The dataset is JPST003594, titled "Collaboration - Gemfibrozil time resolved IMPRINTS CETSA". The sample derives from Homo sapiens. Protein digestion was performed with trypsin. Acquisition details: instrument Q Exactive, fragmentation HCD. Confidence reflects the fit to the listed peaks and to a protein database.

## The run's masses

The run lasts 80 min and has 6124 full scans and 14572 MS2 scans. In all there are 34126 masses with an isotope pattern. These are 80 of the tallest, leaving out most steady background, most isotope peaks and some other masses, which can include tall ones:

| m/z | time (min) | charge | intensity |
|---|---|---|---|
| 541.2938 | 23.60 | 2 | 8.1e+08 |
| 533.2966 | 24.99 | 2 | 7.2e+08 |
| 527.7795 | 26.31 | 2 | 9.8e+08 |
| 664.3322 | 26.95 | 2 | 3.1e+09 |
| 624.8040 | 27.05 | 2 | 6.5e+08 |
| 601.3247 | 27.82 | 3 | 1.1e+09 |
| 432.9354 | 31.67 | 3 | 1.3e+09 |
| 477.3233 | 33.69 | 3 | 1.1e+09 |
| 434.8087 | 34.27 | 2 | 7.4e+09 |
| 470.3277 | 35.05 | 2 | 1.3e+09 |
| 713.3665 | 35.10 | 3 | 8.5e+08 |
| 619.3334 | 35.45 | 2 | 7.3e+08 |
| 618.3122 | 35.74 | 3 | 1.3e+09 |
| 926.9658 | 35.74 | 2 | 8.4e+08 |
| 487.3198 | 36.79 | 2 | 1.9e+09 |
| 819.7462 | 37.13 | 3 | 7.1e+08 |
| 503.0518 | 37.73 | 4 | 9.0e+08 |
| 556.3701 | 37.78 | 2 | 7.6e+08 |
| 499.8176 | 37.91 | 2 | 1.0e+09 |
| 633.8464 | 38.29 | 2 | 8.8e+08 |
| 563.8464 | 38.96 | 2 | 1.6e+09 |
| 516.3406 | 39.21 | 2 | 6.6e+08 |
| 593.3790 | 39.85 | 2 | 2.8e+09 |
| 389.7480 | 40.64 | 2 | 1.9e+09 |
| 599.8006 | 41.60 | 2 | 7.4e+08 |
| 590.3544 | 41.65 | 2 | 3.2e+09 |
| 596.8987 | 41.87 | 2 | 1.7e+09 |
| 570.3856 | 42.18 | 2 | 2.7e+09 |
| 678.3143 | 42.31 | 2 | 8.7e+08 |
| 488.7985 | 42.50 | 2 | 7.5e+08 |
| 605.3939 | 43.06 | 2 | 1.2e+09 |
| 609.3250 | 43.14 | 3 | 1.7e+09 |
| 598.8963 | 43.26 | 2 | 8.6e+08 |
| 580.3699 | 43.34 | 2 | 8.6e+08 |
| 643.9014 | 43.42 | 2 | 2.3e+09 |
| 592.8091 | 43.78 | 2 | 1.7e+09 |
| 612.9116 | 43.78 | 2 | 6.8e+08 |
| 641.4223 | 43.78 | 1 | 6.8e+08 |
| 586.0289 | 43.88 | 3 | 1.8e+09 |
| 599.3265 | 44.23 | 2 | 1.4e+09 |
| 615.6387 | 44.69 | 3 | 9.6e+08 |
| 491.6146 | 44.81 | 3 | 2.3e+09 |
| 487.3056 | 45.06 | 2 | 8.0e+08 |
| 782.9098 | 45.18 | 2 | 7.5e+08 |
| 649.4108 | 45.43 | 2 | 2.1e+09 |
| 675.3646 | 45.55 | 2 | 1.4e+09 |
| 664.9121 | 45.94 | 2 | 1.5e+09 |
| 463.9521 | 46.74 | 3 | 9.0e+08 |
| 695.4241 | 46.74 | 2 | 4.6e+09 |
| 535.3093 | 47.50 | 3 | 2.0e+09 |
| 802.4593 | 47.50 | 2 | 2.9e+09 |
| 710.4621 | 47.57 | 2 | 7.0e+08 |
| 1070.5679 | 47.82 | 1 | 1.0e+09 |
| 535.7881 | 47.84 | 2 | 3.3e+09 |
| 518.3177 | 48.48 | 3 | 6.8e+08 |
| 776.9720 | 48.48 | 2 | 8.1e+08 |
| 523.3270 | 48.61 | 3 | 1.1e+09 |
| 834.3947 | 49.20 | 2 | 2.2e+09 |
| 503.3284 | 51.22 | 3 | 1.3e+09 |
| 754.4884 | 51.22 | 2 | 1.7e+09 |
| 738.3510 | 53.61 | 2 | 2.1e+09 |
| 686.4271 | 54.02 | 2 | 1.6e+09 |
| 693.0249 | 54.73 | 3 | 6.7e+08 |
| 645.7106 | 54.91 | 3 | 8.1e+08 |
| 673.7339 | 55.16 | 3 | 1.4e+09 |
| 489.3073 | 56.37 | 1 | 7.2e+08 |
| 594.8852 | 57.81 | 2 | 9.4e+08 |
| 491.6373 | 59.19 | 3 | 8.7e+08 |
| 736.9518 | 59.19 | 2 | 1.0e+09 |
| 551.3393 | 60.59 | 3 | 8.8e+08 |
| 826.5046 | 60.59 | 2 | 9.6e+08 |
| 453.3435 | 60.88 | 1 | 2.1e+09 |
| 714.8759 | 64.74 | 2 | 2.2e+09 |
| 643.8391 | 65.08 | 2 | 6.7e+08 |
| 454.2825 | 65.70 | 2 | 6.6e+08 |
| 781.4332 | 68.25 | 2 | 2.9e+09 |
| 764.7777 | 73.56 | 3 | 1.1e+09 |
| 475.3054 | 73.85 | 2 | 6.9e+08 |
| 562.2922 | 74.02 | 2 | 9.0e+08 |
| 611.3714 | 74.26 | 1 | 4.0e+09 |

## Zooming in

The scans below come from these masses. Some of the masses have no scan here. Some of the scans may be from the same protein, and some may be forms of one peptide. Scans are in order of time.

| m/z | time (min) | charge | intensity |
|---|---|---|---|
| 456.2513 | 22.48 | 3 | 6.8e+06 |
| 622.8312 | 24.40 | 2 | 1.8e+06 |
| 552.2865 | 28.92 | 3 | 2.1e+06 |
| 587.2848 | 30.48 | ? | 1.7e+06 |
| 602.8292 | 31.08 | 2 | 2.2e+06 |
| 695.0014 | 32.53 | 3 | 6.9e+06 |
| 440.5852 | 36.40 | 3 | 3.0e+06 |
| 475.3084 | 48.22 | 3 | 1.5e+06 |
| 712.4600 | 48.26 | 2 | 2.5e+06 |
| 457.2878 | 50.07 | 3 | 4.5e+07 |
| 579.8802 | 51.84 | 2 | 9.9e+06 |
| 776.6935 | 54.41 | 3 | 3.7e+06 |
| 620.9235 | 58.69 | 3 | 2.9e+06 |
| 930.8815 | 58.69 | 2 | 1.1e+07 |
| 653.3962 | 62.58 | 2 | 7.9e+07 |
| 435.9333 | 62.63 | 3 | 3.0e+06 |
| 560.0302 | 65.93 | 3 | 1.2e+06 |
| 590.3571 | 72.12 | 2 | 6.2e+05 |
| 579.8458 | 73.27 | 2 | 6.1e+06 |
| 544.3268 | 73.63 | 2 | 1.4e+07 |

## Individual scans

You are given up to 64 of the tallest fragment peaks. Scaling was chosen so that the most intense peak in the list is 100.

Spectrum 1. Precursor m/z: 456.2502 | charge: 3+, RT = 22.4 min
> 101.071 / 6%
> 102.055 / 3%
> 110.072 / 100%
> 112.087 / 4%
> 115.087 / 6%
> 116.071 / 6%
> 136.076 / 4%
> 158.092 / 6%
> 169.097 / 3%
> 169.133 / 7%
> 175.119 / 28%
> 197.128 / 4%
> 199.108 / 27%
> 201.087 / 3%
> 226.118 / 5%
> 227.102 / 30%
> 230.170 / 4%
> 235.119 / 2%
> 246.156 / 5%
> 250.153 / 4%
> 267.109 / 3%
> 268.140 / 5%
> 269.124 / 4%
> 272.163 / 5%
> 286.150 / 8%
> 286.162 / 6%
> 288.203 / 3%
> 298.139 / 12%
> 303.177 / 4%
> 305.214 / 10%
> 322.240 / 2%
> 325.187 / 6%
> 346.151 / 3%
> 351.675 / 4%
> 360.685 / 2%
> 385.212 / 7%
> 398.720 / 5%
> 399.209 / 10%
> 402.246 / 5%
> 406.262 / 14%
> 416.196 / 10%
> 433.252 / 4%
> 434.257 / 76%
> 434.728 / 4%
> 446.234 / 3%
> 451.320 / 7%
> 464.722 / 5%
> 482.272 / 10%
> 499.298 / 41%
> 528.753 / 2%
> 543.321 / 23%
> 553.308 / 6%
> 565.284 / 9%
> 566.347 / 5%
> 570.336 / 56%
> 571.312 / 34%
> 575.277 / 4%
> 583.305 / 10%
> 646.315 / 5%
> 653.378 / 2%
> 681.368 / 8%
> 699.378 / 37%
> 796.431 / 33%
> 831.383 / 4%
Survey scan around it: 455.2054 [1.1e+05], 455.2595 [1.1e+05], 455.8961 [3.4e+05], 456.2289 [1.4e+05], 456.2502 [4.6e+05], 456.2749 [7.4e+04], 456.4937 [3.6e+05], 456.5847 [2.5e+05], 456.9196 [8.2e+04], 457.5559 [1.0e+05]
Sequences that fit:
1. (tmtpro)-EHPEAPVQR (0.99)
Fragment annotation: {"y1": 175.12, "y2": 303.18, "y3": 402.25, "y4": 499.30, "y4++": 250.15, "y5": 570.34, "y6": 699.38, "y7": 796.43, "y7++": 398.72, "b1": 434.26, "b2": 571.31, "b2++": 286.16, "b4++": 399.21, "b5++": 434.73, "y1-NH3": 158.09, "y2-NH3": 286.15, "y4-NH3": 482.27, "y6-H2O": 681.37, "b2-H2O": 553.31, "a1": 406.26, "a2": 543.32, "internal-AP": 169.10, "internal-PV-CO": 169.13, "internal-PV": 197.13, "internal-PE-CO": 199.11, "internal-EA": 201.09, "internal-PE": 227.10, "internal-HP": 235.12, "internal-PEA": 298.14, "internal-PVQ": 325.19, "imm Q": 101.07, "imm E": 102.06, "imm H": 110.07, "imm R-NH3": 112.09, "tag ion": 305.21}

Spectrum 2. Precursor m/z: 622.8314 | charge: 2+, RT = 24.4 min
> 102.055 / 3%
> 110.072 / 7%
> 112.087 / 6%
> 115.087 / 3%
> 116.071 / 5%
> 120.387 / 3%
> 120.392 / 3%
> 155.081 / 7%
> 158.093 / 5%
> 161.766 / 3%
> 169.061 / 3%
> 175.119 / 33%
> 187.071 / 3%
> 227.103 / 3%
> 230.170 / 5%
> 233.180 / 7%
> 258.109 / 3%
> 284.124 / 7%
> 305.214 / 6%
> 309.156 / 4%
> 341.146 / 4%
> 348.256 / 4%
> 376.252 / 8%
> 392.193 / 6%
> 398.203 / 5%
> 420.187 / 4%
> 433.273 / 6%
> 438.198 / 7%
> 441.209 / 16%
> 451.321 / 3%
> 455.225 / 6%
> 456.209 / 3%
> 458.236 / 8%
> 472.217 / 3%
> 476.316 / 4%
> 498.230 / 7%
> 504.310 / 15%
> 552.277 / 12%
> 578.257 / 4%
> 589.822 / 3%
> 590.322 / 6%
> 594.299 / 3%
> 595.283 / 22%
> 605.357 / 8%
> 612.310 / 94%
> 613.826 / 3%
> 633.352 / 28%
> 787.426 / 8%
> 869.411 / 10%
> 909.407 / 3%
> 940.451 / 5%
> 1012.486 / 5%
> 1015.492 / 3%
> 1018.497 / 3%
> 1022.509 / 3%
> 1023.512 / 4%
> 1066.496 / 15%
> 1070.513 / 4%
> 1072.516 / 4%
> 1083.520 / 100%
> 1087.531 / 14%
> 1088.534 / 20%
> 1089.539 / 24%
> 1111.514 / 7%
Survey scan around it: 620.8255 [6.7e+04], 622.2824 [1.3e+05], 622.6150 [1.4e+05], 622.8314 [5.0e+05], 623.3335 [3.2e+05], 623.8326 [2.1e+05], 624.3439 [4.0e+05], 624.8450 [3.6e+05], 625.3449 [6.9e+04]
Sequences that fit:
1. (tmtpro)-AGAEPGPGER (0.99)
Fragment annotation: {"y1": 175.12, "y4": 458.24, "y6": 612.31, "y9": 869.41, "b1": 376.25, "b2": 433.27, "b3": 504.31, "b4": 633.35, "b6": 787.43, "y1-NH3": 158.09, "y4-NH3": 441.21, "y5-NH3": 498.23, "y6-H2O": 594.30, "y6-NH3": 595.28, "a1": 348.26, "a3": 476.32, "a4": 605.36, "parent-H2O++": 613.83, "internal-PG": 155.08, "internal-GE-H2O": 169.06, "internal-GE": 187.07, "internal-EP": 227.10, "internal-GAE": 258.11, "internal-EPG": 284.12, "internal-PGPG": 309.16, "internal-GPGE": 341.15, "internal-PGPGE": 438.20, "imm E": 102.06, "imm R-NH3": 112.09, "tag ion": 305.21}

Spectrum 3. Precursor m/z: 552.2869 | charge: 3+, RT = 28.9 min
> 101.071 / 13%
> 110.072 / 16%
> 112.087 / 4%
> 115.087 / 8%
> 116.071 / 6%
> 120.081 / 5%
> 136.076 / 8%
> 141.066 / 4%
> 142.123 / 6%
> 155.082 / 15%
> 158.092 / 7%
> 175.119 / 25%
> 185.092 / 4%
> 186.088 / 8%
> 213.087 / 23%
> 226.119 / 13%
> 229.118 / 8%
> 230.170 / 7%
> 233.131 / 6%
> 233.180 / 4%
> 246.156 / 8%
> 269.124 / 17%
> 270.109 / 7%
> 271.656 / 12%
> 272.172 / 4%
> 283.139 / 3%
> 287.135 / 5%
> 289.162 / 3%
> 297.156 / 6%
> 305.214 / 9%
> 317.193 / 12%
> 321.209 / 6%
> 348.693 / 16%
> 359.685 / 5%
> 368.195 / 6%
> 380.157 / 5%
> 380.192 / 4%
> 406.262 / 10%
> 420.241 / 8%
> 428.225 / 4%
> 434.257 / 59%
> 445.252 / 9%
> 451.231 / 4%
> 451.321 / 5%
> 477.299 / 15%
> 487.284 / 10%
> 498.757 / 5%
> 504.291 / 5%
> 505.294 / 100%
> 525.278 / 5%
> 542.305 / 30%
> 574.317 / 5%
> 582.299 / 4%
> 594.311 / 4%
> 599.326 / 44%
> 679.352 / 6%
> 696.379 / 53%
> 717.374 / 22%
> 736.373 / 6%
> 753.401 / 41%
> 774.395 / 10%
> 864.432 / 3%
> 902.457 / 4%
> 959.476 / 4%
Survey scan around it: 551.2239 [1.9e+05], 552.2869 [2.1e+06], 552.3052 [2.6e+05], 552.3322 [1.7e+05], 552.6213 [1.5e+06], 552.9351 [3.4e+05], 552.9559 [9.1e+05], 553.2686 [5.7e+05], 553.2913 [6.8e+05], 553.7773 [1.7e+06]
Sequences that fit:
1. (tmtpro)-EAPDGQGPGPQAAR (0.99)
Fragment annotation: {"y1": 175.12, "y2": 246.16, "y3": 317.19, "y4": 445.25, "y5": 542.31, "y5++": 271.66, "y6": 599.33, "y7": 696.38, "y7++": 348.69, "y8": 753.40, "b1": 434.26, "b2": 505.29, "b4": 717.37, "b5": 774.40, "b6": 902.46, "b7": 959.48, "y1-NH3": 158.09, "y4-NH3": 428.23, "y5-NH3": 525.28, "y6-NH3": 582.30, "y7-NH3": 679.35, "y8-NH3": 736.37, "y9-NH3": 864.43, "b2-H2O": 487.28, "a1": 406.26, "a2": 477.30, "internal-GP": 155.08, "internal-PD-CO": 185.09, "internal-GQ": 186.09, "internal-PD": 213.09, "internal-PQ": 226.12, "internal-PDG": 270.11, "internal-QGP": 283.14, "internal-PQA": 297.16, "internal-PQAA": 368.20, "internal-PGPQ": 380.19, "internal-PGPQA": 451.23, "imm Q": 101.07, "imm R-NH3": 112.09, "tag ion": 305.21}

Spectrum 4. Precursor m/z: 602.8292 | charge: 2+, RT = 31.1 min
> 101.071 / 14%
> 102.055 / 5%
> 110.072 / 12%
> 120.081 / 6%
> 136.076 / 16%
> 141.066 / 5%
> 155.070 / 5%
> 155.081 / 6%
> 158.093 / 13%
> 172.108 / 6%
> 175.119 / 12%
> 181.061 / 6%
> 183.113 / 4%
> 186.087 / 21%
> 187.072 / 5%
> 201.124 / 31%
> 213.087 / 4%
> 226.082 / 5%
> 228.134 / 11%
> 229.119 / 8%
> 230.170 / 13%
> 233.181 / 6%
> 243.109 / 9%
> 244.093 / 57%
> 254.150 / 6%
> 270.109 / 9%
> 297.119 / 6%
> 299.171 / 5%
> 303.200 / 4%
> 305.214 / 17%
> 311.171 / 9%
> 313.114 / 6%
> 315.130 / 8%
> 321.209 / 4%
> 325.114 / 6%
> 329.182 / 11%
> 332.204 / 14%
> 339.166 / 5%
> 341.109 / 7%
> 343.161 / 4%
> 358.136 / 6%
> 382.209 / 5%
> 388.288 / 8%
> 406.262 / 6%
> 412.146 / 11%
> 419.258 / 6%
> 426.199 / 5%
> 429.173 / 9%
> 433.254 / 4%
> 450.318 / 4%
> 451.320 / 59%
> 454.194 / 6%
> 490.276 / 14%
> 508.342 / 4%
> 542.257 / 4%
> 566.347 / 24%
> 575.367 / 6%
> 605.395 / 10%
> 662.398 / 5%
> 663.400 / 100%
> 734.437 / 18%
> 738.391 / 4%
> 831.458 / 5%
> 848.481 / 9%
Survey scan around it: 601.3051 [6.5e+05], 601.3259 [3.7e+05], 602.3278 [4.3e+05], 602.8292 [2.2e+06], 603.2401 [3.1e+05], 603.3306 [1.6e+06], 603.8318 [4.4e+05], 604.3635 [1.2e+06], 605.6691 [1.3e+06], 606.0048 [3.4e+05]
Sequences that fit:
1. GADINAPDK(tmtpro) (0.99)
Fragment annotation: {"y1": 451.32, "y2": 566.35, "y3": 663.40, "y4": 734.44, "y5": 848.48, "b3": 244.09, "b6": 542.26, "y5-NH3": 831.46, "b3-H2O": 226.08, "b4-H2O": 339.17, "b5-NH3": 454.19, "a2": 101.07, "internal-NA-CO": 158.09, "internal-NA": 186.09, "internal-AD": 187.07, "internal-DI-CO": 201.12, "internal-PD": 213.09, "internal-IN": 228.13, "internal-DI": 229.12, "internal-INA": 299.17, "internal-DIN": 343.16, "tag ion": 305.21}

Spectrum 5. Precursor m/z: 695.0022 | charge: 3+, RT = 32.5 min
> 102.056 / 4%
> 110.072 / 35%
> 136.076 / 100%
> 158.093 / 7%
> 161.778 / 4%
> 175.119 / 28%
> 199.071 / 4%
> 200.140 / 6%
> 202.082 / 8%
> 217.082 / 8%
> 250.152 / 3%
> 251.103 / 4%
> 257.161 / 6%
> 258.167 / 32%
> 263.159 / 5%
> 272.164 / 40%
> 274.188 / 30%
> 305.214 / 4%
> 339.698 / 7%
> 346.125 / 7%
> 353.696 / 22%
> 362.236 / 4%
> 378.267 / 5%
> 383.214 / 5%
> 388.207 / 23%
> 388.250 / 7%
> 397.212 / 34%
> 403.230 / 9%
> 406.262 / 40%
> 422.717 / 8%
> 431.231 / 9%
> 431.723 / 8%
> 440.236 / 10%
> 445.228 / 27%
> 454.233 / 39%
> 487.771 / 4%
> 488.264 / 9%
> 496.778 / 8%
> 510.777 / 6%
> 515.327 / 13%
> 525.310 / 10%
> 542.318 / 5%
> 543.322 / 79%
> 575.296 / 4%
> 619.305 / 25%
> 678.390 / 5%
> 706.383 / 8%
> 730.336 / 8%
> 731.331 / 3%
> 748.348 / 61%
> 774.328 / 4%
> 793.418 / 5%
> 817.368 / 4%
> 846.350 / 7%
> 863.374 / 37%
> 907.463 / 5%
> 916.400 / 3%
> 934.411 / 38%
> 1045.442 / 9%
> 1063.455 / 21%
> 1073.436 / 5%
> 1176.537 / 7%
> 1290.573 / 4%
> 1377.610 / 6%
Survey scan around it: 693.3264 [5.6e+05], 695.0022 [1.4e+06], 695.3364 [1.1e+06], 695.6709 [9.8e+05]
Sequences that fit:
1. (tmtpro)-THYSNIEAN(deam)ESEEVR (0.99)
Fragment annotation: {"y1": 175.12, "y2": 274.19, "y3": 403.23, "y5": 619.31, "y6": 748.35, "y7": 863.37, "y8": 934.41, "y9": 1063.46, "y10": 1176.54, "y11": 1290.57, "y12": 1377.61, "b1": 406.26, "b2": 543.32, "b2++": 272.16, "b3": 706.38, "b3++": 353.70, "b4": 793.42, "b4++": 397.21, "b5": 907.46, "b5++": 454.23, "b6++": 510.78, "b7++": 575.30, "y1-NH3": 158.09, "y2-NH3": 257.16, "y6-H2O": 730.34, "y7-NH3": 846.35, "y8-H2O": 916.40, "y9-H2O": 1045.44, "b2-H2O": 525.31, "b2-H2O++": 263.16, "b4-H2O++": 388.21, "b5-H2O++": 445.23, "a1": 378.27, "a2": 515.33, "a3": 678.39, "internal-ES-H2O": 199.07, "internal-SN": 202.08, "internal-ES": 217.08, "internal-YS": 251.10, "internal-ESE": 346.13, "imm E": 102.06, "imm H": 110.07, "imm Y": 136.08, "tag ion": 305.21}

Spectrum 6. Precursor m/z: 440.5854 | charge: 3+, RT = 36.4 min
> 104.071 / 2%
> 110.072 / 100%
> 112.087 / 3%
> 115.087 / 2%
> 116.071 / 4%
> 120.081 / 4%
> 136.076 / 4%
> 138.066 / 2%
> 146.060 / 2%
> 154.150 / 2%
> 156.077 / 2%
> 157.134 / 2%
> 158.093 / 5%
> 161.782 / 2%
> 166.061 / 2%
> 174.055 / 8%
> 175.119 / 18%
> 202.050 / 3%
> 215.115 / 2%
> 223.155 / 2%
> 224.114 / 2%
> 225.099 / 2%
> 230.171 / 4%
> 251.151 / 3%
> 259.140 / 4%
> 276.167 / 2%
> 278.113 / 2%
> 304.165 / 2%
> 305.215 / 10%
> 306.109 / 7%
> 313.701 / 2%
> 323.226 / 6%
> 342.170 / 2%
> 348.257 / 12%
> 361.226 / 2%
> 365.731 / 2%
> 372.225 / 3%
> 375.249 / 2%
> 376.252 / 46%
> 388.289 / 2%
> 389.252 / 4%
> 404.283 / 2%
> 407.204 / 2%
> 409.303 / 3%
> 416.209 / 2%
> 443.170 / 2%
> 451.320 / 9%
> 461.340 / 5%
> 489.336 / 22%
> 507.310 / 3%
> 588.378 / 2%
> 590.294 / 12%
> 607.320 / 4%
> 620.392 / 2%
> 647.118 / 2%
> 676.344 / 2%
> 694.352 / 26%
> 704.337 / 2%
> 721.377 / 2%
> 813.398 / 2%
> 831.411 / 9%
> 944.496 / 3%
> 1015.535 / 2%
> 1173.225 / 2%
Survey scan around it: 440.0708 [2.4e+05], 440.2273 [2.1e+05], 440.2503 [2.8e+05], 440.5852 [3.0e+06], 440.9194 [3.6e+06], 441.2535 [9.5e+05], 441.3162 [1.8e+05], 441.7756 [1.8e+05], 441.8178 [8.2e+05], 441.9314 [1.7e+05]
Sequences that fit:
1. (tmtpro)-AIHSW(diox)LTR (0.90)
Fragment annotation: {"y1": 175.12, "y2": 276.17, "y3": 389.25, "y4": 607.32, "y4++": 304.17, "y5": 694.35, "y6": 831.41, "y6++": 416.21, "y7": 944.50, "b1": 376.25, "b2": 489.34, "b3++": 313.70, "y1-NH3": 158.09, "y2-NH3": 259.14, "y3-NH3": 372.23, "y4-NH3": 590.29, "y5-H2O": 676.34, "y6-H2O": 813.40, "y6-H2O++": 407.20, "a1": 348.26, "a2": 461.34, "internal-IH-CO": 223.16, "internal-HS": 225.10, "internal-IH": 251.15, "internal-SW(diox)-CO": 278.11, "internal-SW(diox)": 306.11, "internal-HSW(diox)": 443.17, "imm H": 110.07, "imm R-NH3": 112.09, "tag ion": 305.22}

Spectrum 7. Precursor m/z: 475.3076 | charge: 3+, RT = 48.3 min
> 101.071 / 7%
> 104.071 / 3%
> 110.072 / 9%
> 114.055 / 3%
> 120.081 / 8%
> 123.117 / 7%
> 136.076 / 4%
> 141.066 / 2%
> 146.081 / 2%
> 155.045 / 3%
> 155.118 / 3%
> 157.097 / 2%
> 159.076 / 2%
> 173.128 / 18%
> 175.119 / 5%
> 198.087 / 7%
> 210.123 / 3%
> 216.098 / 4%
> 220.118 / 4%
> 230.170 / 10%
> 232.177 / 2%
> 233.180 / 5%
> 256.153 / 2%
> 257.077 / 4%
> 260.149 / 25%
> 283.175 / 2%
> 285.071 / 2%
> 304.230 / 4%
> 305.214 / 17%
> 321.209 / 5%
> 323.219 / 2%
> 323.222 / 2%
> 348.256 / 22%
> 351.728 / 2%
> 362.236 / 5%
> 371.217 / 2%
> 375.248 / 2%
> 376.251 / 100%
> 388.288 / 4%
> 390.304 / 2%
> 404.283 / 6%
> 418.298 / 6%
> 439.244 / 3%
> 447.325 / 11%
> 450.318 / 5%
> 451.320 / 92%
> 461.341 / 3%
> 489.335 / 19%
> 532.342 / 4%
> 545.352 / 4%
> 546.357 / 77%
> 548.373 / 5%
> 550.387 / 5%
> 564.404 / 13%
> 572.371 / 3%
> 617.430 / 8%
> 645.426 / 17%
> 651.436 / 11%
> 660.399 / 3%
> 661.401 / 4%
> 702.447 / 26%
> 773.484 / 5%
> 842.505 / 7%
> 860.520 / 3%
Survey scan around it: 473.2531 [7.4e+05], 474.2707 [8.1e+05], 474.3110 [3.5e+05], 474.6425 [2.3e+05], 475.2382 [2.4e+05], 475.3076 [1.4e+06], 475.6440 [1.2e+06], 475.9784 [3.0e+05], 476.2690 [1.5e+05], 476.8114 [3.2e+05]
Sequences that fit:
1. (tmtpro)-ALGVGASIK(tmtpro) (0.99)
Fragment annotation: {"y1": 451.32, "y2": 564.40, "y3": 651.44, "b1": 376.25, "b2": 489.34, "b3": 546.36, "b4": 645.43, "b5": 702.45, "b6": 773.48, "b7": 860.52, "b7-H2O": 842.51, "a1": 348.26, "a2": 461.34, "a4": 617.43, "internal-AS-H2O": 141.07, "internal-GV": 157.10, "internal-AS": 159.08, "internal-GAS-H2O": 198.09, "internal-GAS": 216.10, "tag ion": 305.21}

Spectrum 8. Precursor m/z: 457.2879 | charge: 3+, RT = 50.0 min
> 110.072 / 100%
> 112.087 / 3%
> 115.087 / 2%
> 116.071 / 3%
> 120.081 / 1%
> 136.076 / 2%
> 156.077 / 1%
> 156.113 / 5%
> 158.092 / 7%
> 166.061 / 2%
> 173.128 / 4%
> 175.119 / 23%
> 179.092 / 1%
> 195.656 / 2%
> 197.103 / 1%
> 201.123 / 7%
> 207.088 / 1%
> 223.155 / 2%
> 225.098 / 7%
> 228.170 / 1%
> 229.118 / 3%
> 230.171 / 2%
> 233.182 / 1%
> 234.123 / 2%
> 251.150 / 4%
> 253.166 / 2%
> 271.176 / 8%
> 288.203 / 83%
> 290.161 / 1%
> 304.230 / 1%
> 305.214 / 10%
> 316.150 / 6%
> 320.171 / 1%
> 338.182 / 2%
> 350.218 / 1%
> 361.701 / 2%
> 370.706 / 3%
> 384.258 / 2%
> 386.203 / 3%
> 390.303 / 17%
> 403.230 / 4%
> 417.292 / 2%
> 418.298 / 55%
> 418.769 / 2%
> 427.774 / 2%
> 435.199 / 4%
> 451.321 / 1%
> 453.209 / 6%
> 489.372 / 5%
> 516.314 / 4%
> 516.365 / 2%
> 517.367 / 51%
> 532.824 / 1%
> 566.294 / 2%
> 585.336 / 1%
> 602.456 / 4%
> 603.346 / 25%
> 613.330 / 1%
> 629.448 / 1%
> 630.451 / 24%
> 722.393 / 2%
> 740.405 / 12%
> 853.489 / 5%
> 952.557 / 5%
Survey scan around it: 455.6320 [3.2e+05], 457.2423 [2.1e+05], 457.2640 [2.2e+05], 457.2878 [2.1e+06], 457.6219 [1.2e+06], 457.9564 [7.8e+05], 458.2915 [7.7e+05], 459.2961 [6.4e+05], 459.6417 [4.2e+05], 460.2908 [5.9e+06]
Sequences that fit:
1. (tmtpro)-IVLHSLDLR (0.99)
Fragment annotation: {"y1": 175.12, "y2": 288.20, "y3": 403.23, "y4": 516.31, "y5": 603.35, "y6": 740.41, "y6++": 370.71, "y7": 853.49, "y8": 952.56, "b1": 418.30, "b2": 517.37, "b3": 630.45, "b4++": 384.26, "b5++": 427.77, "y1-NH3": 158.09, "y2-NH3": 271.18, "y3-NH3": 386.20, "y5-H2O": 585.34, "y6-H2O": 722.39, "y6-H2O++": 361.70, "b5-H2O++": 418.77, "b7-H2O++": 532.82, "a1": 390.30, "a2": 489.37, "a3": 602.46, "internal-SL-CO": 173.13, "internal-HS-CO": 197.10, "internal-SL": 201.12, "internal-HS-H2O": 207.09, "internal-LH-CO": 223.16, "internal-HS": 225.10, "internal-LD": 229.12, "internal-LH": 251.15, "internal-SLD": 316.15, "internal-LHS-H2O": 320.17, "internal-LHS": 338.18, "internal-VLH": 350.22, "internal-HSLD": 453.21, "imm H": 110.07, "imm R-NH3": 112.09, "tag ion": 305.21}

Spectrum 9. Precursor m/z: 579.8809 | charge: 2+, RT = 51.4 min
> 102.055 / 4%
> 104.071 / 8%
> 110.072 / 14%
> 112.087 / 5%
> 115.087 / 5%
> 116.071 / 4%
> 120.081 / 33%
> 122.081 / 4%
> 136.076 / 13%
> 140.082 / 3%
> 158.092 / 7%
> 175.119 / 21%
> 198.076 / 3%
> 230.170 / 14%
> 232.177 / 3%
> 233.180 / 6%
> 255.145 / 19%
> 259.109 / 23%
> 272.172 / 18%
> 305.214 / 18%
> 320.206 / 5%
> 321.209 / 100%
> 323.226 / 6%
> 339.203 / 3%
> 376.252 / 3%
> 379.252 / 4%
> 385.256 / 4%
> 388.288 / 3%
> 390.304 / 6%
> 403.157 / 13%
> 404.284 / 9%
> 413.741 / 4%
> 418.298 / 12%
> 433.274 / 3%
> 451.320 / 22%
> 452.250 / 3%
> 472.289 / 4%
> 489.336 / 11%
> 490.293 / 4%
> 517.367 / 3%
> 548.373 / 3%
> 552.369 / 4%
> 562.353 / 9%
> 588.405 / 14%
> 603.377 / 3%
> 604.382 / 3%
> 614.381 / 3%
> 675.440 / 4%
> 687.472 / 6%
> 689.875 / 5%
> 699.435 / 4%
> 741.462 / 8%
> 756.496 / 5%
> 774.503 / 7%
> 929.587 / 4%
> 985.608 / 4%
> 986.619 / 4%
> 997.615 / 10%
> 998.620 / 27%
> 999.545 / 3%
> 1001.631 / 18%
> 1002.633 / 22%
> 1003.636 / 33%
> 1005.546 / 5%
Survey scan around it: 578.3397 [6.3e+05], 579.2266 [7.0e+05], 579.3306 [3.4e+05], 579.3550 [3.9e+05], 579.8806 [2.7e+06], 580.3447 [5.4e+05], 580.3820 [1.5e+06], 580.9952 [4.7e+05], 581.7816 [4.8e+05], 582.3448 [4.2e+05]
Sequences that fit:
1. (tmtpro)-IAVVSIPR (0.99)
Fragment annotation: {"y1": 175.12, "y2": 272.17, "y3": 385.26, "y4": 472.29, "y7": 741.46, "b1": 418.30, "b2": 489.34, "b3": 588.41, "b4": 687.47, "b5": 774.50, "y1-NH3": 158.09, "y2-NH3": 255.15, "b5-H2O": 756.50, "a1": 390.30, "imm R-NH3": 112.09, "tag ion": 305.21}

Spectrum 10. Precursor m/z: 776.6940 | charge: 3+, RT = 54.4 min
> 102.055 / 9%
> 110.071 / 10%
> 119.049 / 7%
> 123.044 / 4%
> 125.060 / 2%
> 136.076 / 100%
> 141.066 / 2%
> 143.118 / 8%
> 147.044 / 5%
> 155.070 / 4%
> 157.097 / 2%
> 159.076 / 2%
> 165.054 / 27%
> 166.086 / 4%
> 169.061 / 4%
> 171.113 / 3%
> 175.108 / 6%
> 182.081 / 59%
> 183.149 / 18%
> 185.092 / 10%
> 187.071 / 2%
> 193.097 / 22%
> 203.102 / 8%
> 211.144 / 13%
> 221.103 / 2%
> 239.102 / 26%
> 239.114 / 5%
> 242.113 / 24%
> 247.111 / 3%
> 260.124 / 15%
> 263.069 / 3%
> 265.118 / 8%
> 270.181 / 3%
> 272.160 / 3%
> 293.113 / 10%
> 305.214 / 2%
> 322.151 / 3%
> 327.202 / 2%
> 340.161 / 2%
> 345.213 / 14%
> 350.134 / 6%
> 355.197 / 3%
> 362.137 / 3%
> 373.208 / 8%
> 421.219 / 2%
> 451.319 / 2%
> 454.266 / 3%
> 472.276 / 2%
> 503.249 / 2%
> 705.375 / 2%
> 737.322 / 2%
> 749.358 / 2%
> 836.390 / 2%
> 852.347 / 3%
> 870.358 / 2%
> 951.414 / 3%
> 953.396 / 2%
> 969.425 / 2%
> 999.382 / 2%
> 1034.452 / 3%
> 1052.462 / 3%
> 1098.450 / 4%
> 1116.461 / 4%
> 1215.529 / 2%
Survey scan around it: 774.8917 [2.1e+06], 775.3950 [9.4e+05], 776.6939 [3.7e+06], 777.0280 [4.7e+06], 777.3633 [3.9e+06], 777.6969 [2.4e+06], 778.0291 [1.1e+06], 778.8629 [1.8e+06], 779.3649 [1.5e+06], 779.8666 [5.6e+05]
Sequences that fit: unknown

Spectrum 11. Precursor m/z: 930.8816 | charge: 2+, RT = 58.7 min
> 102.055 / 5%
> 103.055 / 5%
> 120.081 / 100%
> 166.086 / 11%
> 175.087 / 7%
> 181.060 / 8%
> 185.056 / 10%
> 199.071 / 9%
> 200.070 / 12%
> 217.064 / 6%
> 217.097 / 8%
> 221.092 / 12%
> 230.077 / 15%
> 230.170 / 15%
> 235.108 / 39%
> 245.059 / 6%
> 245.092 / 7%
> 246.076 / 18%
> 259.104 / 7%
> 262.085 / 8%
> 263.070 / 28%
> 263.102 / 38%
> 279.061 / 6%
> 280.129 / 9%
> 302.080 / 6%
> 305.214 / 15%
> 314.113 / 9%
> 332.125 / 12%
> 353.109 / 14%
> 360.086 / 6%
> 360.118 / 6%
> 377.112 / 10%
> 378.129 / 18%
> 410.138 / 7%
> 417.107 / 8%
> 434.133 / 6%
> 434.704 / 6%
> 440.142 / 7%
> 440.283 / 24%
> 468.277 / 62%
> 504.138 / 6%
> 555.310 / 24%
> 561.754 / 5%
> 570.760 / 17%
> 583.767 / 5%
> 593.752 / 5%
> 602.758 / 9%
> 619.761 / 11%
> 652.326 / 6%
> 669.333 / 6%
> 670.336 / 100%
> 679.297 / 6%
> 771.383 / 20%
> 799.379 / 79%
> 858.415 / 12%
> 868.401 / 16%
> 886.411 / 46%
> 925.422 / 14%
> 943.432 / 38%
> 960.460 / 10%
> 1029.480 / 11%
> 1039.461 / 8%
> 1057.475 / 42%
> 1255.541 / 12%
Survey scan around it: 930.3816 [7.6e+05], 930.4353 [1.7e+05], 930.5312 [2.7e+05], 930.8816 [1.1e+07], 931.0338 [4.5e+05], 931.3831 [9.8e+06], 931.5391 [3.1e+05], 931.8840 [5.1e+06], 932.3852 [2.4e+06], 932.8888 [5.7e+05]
Sequences that fit:
1. (tmtpro)-YSDESGNM(ox)DFDNF (0.99)
Fragment annotation: {"y1": 166.09, "y2": 280.13, "b1": 468.28, "b2": 555.31, "b3": 670.34, "b4": 799.38, "b5": 886.41, "b6": 943.43, "b7": 1057.48, "y2-NH3": 263.10, "y3-NH3": 378.13, "b3-H2O": 652.33, "b5-H2O": 868.40, "b6-H2O": 925.42, "b7-H2O": 1039.46, "b9-CH4SO": 1255.54, "a1": 440.28, "a4": 771.38, "a5": 858.42, "a7": 1029.48, "internal-DN": 230.08, "internal-SGN": 259.10, "internal-NM(ox)": 262.09, "internal-M(ox)D": 263.07, "internal-NM(ox)D": 377.11, "internal-M(ox)DF": 410.14, "internal-GNM(ox)D": 434.13, "imm E": 102.06, "imm F": 120.08, "tag ion": 305.21}

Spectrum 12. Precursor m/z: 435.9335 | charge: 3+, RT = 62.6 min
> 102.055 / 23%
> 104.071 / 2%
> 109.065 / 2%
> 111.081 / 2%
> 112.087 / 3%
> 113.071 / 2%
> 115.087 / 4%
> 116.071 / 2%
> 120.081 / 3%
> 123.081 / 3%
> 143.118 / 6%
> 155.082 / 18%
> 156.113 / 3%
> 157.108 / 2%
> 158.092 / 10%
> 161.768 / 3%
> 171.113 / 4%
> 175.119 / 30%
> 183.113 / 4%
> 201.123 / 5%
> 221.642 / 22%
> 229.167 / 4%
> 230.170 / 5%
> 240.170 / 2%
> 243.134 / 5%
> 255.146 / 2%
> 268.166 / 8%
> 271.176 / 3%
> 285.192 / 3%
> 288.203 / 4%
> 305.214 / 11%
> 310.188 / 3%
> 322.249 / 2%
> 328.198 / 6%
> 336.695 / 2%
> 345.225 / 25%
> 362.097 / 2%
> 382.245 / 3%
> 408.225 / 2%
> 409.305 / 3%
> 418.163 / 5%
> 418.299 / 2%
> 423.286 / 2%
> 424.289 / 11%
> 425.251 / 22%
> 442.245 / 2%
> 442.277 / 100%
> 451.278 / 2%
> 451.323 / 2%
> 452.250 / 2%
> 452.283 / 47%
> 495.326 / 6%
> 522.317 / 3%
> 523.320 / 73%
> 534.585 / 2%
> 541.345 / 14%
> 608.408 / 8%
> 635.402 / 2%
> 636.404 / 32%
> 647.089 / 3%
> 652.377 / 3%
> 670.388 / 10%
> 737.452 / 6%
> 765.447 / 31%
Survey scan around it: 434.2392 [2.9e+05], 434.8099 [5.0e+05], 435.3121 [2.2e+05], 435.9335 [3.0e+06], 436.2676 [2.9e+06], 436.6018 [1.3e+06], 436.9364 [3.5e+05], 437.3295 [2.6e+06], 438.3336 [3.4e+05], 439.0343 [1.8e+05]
Sequences that fit:
1. (tmtpro)-FALEVPGLR (0.99)
Fragment annotation: {"y1": 175.12, "y2": 288.20, "y3": 345.23, "y4": 442.28, "y4++": 221.64, "y5": 541.35, "y5++": 271.18, "y6": 670.39, "b1": 452.28, "b2": 523.32, "b3": 636.40, "b4": 765.45, "y1-H2O": 157.11, "y1-NH3": 158.09, "y3-NH3": 328.20, "y4-NH3": 425.25, "y6-H2O": 652.38, "a1": 424.29, "a2": 495.33, "a3": 608.41, "a4": 737.45, "internal-GL-CO": 143.12, "internal-PG": 155.08, "internal-GL": 171.11, "internal-LE": 243.13, "internal-PGL": 268.17, "imm E": 102.06, "imm R-NH3": 112.09, "imm F": 120.08, "tag ion": 305.21}

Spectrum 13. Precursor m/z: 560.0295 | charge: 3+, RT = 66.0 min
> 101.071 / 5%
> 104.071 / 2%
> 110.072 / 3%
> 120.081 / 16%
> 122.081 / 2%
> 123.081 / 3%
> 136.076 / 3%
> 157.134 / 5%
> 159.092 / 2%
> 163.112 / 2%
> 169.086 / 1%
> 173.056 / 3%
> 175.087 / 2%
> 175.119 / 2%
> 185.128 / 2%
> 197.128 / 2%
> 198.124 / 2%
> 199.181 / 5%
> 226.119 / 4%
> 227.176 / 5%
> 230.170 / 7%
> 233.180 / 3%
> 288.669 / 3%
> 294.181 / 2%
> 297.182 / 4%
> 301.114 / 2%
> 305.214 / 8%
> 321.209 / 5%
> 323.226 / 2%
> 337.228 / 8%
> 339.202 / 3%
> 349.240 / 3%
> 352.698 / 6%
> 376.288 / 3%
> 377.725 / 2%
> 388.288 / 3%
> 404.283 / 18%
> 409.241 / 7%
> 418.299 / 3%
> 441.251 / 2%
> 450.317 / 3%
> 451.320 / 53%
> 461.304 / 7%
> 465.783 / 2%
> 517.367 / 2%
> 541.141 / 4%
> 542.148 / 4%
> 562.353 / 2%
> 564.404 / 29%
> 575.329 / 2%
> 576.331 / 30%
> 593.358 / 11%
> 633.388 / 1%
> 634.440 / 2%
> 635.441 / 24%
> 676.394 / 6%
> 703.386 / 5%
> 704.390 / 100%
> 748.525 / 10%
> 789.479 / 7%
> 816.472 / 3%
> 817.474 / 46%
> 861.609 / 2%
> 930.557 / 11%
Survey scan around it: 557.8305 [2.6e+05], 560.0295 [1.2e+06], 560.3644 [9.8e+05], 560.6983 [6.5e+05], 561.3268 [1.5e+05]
Sequences that fit:
1. (tmtpro)-VGDQILLAIK(tmtpro) (0.99)
Fragment annotation: {"y1": 451.32, "y2": 564.40, "y3": 635.44, "y4": 748.53, "y5": 861.61, "b1": 404.28, "b2": 461.30, "b3": 576.33, "b4": 704.39, "b5": 817.47, "b6": 930.56, "a1": 376.29, "a4": 676.39, "a5": 789.48, "internal-LA-CO": 157.13, "internal-GD": 173.06, "internal-LA": 185.13, "internal-IL-CO": 199.18, "internal-IL": 227.18, "internal-GDQ": 301.11, "imm Q": 101.07, "tag ion": 305.21}

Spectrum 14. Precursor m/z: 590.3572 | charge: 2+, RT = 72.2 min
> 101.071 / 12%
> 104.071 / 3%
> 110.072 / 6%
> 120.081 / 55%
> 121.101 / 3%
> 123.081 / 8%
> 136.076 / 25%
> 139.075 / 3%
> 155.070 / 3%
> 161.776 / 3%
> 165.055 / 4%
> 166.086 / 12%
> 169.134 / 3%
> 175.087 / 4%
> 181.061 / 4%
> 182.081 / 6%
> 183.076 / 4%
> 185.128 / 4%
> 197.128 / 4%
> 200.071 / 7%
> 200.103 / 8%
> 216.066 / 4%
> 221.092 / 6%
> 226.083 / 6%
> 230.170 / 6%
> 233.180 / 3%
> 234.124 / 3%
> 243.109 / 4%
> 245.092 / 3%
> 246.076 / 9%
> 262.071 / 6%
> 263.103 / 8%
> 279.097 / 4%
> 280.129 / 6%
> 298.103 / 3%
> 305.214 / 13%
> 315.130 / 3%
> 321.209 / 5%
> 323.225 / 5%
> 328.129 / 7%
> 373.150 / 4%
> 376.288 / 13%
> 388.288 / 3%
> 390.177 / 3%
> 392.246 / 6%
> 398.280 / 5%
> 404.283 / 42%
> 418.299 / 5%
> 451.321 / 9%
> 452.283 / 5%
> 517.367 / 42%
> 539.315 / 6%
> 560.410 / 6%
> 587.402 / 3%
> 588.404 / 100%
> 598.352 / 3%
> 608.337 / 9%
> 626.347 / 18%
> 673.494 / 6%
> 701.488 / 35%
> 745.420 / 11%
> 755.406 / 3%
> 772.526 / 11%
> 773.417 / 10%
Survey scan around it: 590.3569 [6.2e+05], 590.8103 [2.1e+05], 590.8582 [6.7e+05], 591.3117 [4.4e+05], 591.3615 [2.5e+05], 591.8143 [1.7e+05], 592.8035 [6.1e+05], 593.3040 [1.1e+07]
Sequences that fit:
1. (tmtpro)-VLAIAQNF (0.99)
Fragment annotation: {"y1": 166.09, "y2": 280.13, "b1": 404.28, "b2": 517.37, "b3": 588.40, "b4": 701.49, "b5": 772.53, "y2-NH3": 263.10, "y3-H2O": 390.18, "a1": 376.29, "a3": 560.41, "a4": 673.49, "internal-LA": 185.13, "internal-AQ": 200.10, "internal-QN": 243.11, "imm Q": 101.07, "imm F": 120.08, "tag ion": 305.21}

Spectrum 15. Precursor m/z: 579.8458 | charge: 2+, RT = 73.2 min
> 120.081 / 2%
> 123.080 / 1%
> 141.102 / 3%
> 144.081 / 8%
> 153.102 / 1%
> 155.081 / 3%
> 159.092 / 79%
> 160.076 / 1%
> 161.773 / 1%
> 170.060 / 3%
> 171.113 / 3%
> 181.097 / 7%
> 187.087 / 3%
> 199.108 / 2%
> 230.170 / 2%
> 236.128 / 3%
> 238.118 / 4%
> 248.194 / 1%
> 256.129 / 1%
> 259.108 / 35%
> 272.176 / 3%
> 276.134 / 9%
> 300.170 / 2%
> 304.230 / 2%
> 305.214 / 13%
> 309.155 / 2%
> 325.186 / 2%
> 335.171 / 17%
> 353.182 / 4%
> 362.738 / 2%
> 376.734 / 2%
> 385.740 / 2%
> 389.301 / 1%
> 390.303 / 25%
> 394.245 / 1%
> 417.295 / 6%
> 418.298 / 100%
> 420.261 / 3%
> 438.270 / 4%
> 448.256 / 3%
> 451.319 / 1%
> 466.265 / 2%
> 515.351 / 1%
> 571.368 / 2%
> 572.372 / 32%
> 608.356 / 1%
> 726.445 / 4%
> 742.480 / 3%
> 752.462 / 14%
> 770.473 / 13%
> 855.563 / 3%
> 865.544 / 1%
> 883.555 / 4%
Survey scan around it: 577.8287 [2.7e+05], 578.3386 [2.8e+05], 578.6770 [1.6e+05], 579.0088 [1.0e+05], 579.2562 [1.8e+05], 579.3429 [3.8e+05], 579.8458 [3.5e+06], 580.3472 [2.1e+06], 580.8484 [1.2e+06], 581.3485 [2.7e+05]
Sequences that fit:
1. (tmtpro)-LPGPTLWA (0.95)
Fragment annotation: {"y2": 276.13, "b1": 418.30, "b2": 515.35, "b3": 572.37, "b5": 770.47, "b6": 883.56, "b5-H2O": 752.46, "b6-H2O": 865.54, "a1": 390.30, "a5": 742.48, "a6": 855.56, "internal-PG": 155.08, "internal-PT-CO": 171.11, "internal-PT-H2O": 181.10, "internal-PT": 199.11, "internal-GPT-H2O": 238.12, "internal-GPT": 256.13, "internal-LW-CO": 272.18, "internal-LW": 300.17, "internal-PGPT": 353.18, "internal-PGPTL": 466.27, "imm W": 159.09, "tag ion": 305.21}

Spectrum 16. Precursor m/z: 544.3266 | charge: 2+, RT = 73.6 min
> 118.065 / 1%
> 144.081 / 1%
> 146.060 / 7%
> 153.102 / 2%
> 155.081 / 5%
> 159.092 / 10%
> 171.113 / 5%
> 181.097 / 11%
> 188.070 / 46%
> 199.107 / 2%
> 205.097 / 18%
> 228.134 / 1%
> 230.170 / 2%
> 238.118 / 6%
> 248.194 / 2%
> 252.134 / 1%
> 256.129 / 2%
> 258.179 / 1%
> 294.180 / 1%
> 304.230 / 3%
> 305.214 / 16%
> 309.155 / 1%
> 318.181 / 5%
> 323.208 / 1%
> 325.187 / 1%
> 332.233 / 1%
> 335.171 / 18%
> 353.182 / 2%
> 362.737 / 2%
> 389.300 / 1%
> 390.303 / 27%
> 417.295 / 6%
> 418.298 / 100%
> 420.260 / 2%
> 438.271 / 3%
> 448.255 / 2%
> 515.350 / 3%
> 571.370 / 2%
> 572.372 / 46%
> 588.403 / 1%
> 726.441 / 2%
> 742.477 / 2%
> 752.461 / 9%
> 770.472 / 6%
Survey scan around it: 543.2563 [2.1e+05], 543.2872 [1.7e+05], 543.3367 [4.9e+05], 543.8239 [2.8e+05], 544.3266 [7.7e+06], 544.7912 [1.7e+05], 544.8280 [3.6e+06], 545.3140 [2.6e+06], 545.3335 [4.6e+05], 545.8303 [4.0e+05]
Relative to scan 15, this peptide measures about 71.04 Da lighter. The peaks in common include scan 15's b1, b2, b3 and b5. Moved by the same mass: that scan's y2 to 205.10 (y1 here).
Sequences that fit:
1. (tmtpro)-LPGPTLW (0.95)
Fragment annotation: {"y1": 205.10, "y2": 318.18, "b1": 418.30, "b2": 515.35, "b3": 572.37, "b5": 770.47, "b5-H2O": 752.46, "a1": 390.30, "a5": 742.48, "internal-PG": 155.08, "internal-PT-CO": 171.11, "internal-PT-H2O": 181.10, "internal-PT": 199.11, "internal-GPT-H2O": 238.12, "internal-PGP": 252.13, "internal-GPT": 256.13, "internal-PGPT": 353.18, "imm W": 159.09, "tag ion": 305.21}

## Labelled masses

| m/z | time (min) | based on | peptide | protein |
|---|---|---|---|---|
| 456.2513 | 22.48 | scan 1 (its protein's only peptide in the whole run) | (tmtpro)-EHPEAPVQR | TMEM237 (rests on one peptide) |
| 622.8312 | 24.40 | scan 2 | (tmtpro)-AGAEPGPGER | PPP1R12C |
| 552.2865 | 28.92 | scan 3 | (tmtpro)-EAPDGQGPGPQAAR | PPP1R12C |
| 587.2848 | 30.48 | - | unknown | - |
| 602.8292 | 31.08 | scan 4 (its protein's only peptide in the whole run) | GADINAPDK(tmtpro) | MTPN (rests on one peptide) |
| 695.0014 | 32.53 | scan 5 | (tmtpro)-THYSNIEAN(deam)ESEEVR | CAPNS1 |
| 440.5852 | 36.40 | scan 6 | (tmtpro)-AIHSW(diox)LTR | PSMB4 |
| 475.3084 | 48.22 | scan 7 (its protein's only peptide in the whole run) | (tmtpro)-ALGVGASIK(tmtpro) | HSD17B4 (rests on one peptide) |
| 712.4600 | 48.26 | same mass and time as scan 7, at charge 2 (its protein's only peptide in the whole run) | (tmtpro)-ALGVGASIK(tmtpro) | HSD17B4 (rests on one peptide) |
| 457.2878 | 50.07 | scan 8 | (tmtpro)-IVLHSLDLR | TRMT1 |
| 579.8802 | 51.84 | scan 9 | (tmtpro)-IAVVSIPR | SLC3A2 |
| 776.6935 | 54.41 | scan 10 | unknown | - |
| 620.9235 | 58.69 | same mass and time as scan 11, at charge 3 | (tmtpro)-YSDESGNM(ox)DFDNF | CAPNS1 |
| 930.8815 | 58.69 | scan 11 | (tmtpro)-YSDESGNM(ox)DFDNF | CAPNS1 |
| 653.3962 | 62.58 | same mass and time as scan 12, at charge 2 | (tmtpro)-FALEVPGLR | TRMT1 |
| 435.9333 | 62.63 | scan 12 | (tmtpro)-FALEVPGLR | TRMT1 |
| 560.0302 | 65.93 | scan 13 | (tmtpro)-VGDQILLAIK(tmtpro) | MRPL14 |
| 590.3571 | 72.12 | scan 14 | (tmtpro)-VLAIAQNF | MRPL14 |
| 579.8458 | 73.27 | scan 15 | (tmtpro)-LPGPTLWA | APRT |
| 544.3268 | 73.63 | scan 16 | (tmtpro)-LPGPTLW | APRT |

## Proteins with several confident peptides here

- Scans 2 and 3: 2 peptides of Protein phosphatase 1 regulatory subunit 12C (PPP1R12C, Q9BZL4). These scans cover residues 33-42 and 610-623 of its 782 residues.
- Scans 5 and 11: 2 peptides of Calpain small subunit 1 (CAPNS1, P04632). These scans cover residues 85-99 and 217-229 of its 268 residues.
- Scans 8 and 12: 2 peptides of tRNA (guanine(26)-N(2))-dimethyltransferase (TRMT1, Q9NXH9). These scans cover residues 170-178 and 294-302 of its 659 residues.
- Scans 13 and 14: 2 peptides of Large ribosomal subunit protein uL14m (MRPL14, Q6P1L8). These scans cover residues 69-78 and 137-144 of its 145 residues.
- Scans 15 and 16: 2 peptides of Adenine phosphoribosyltransferase (APRT, P07741). These scans cover residues 92-99 of its 180 residues.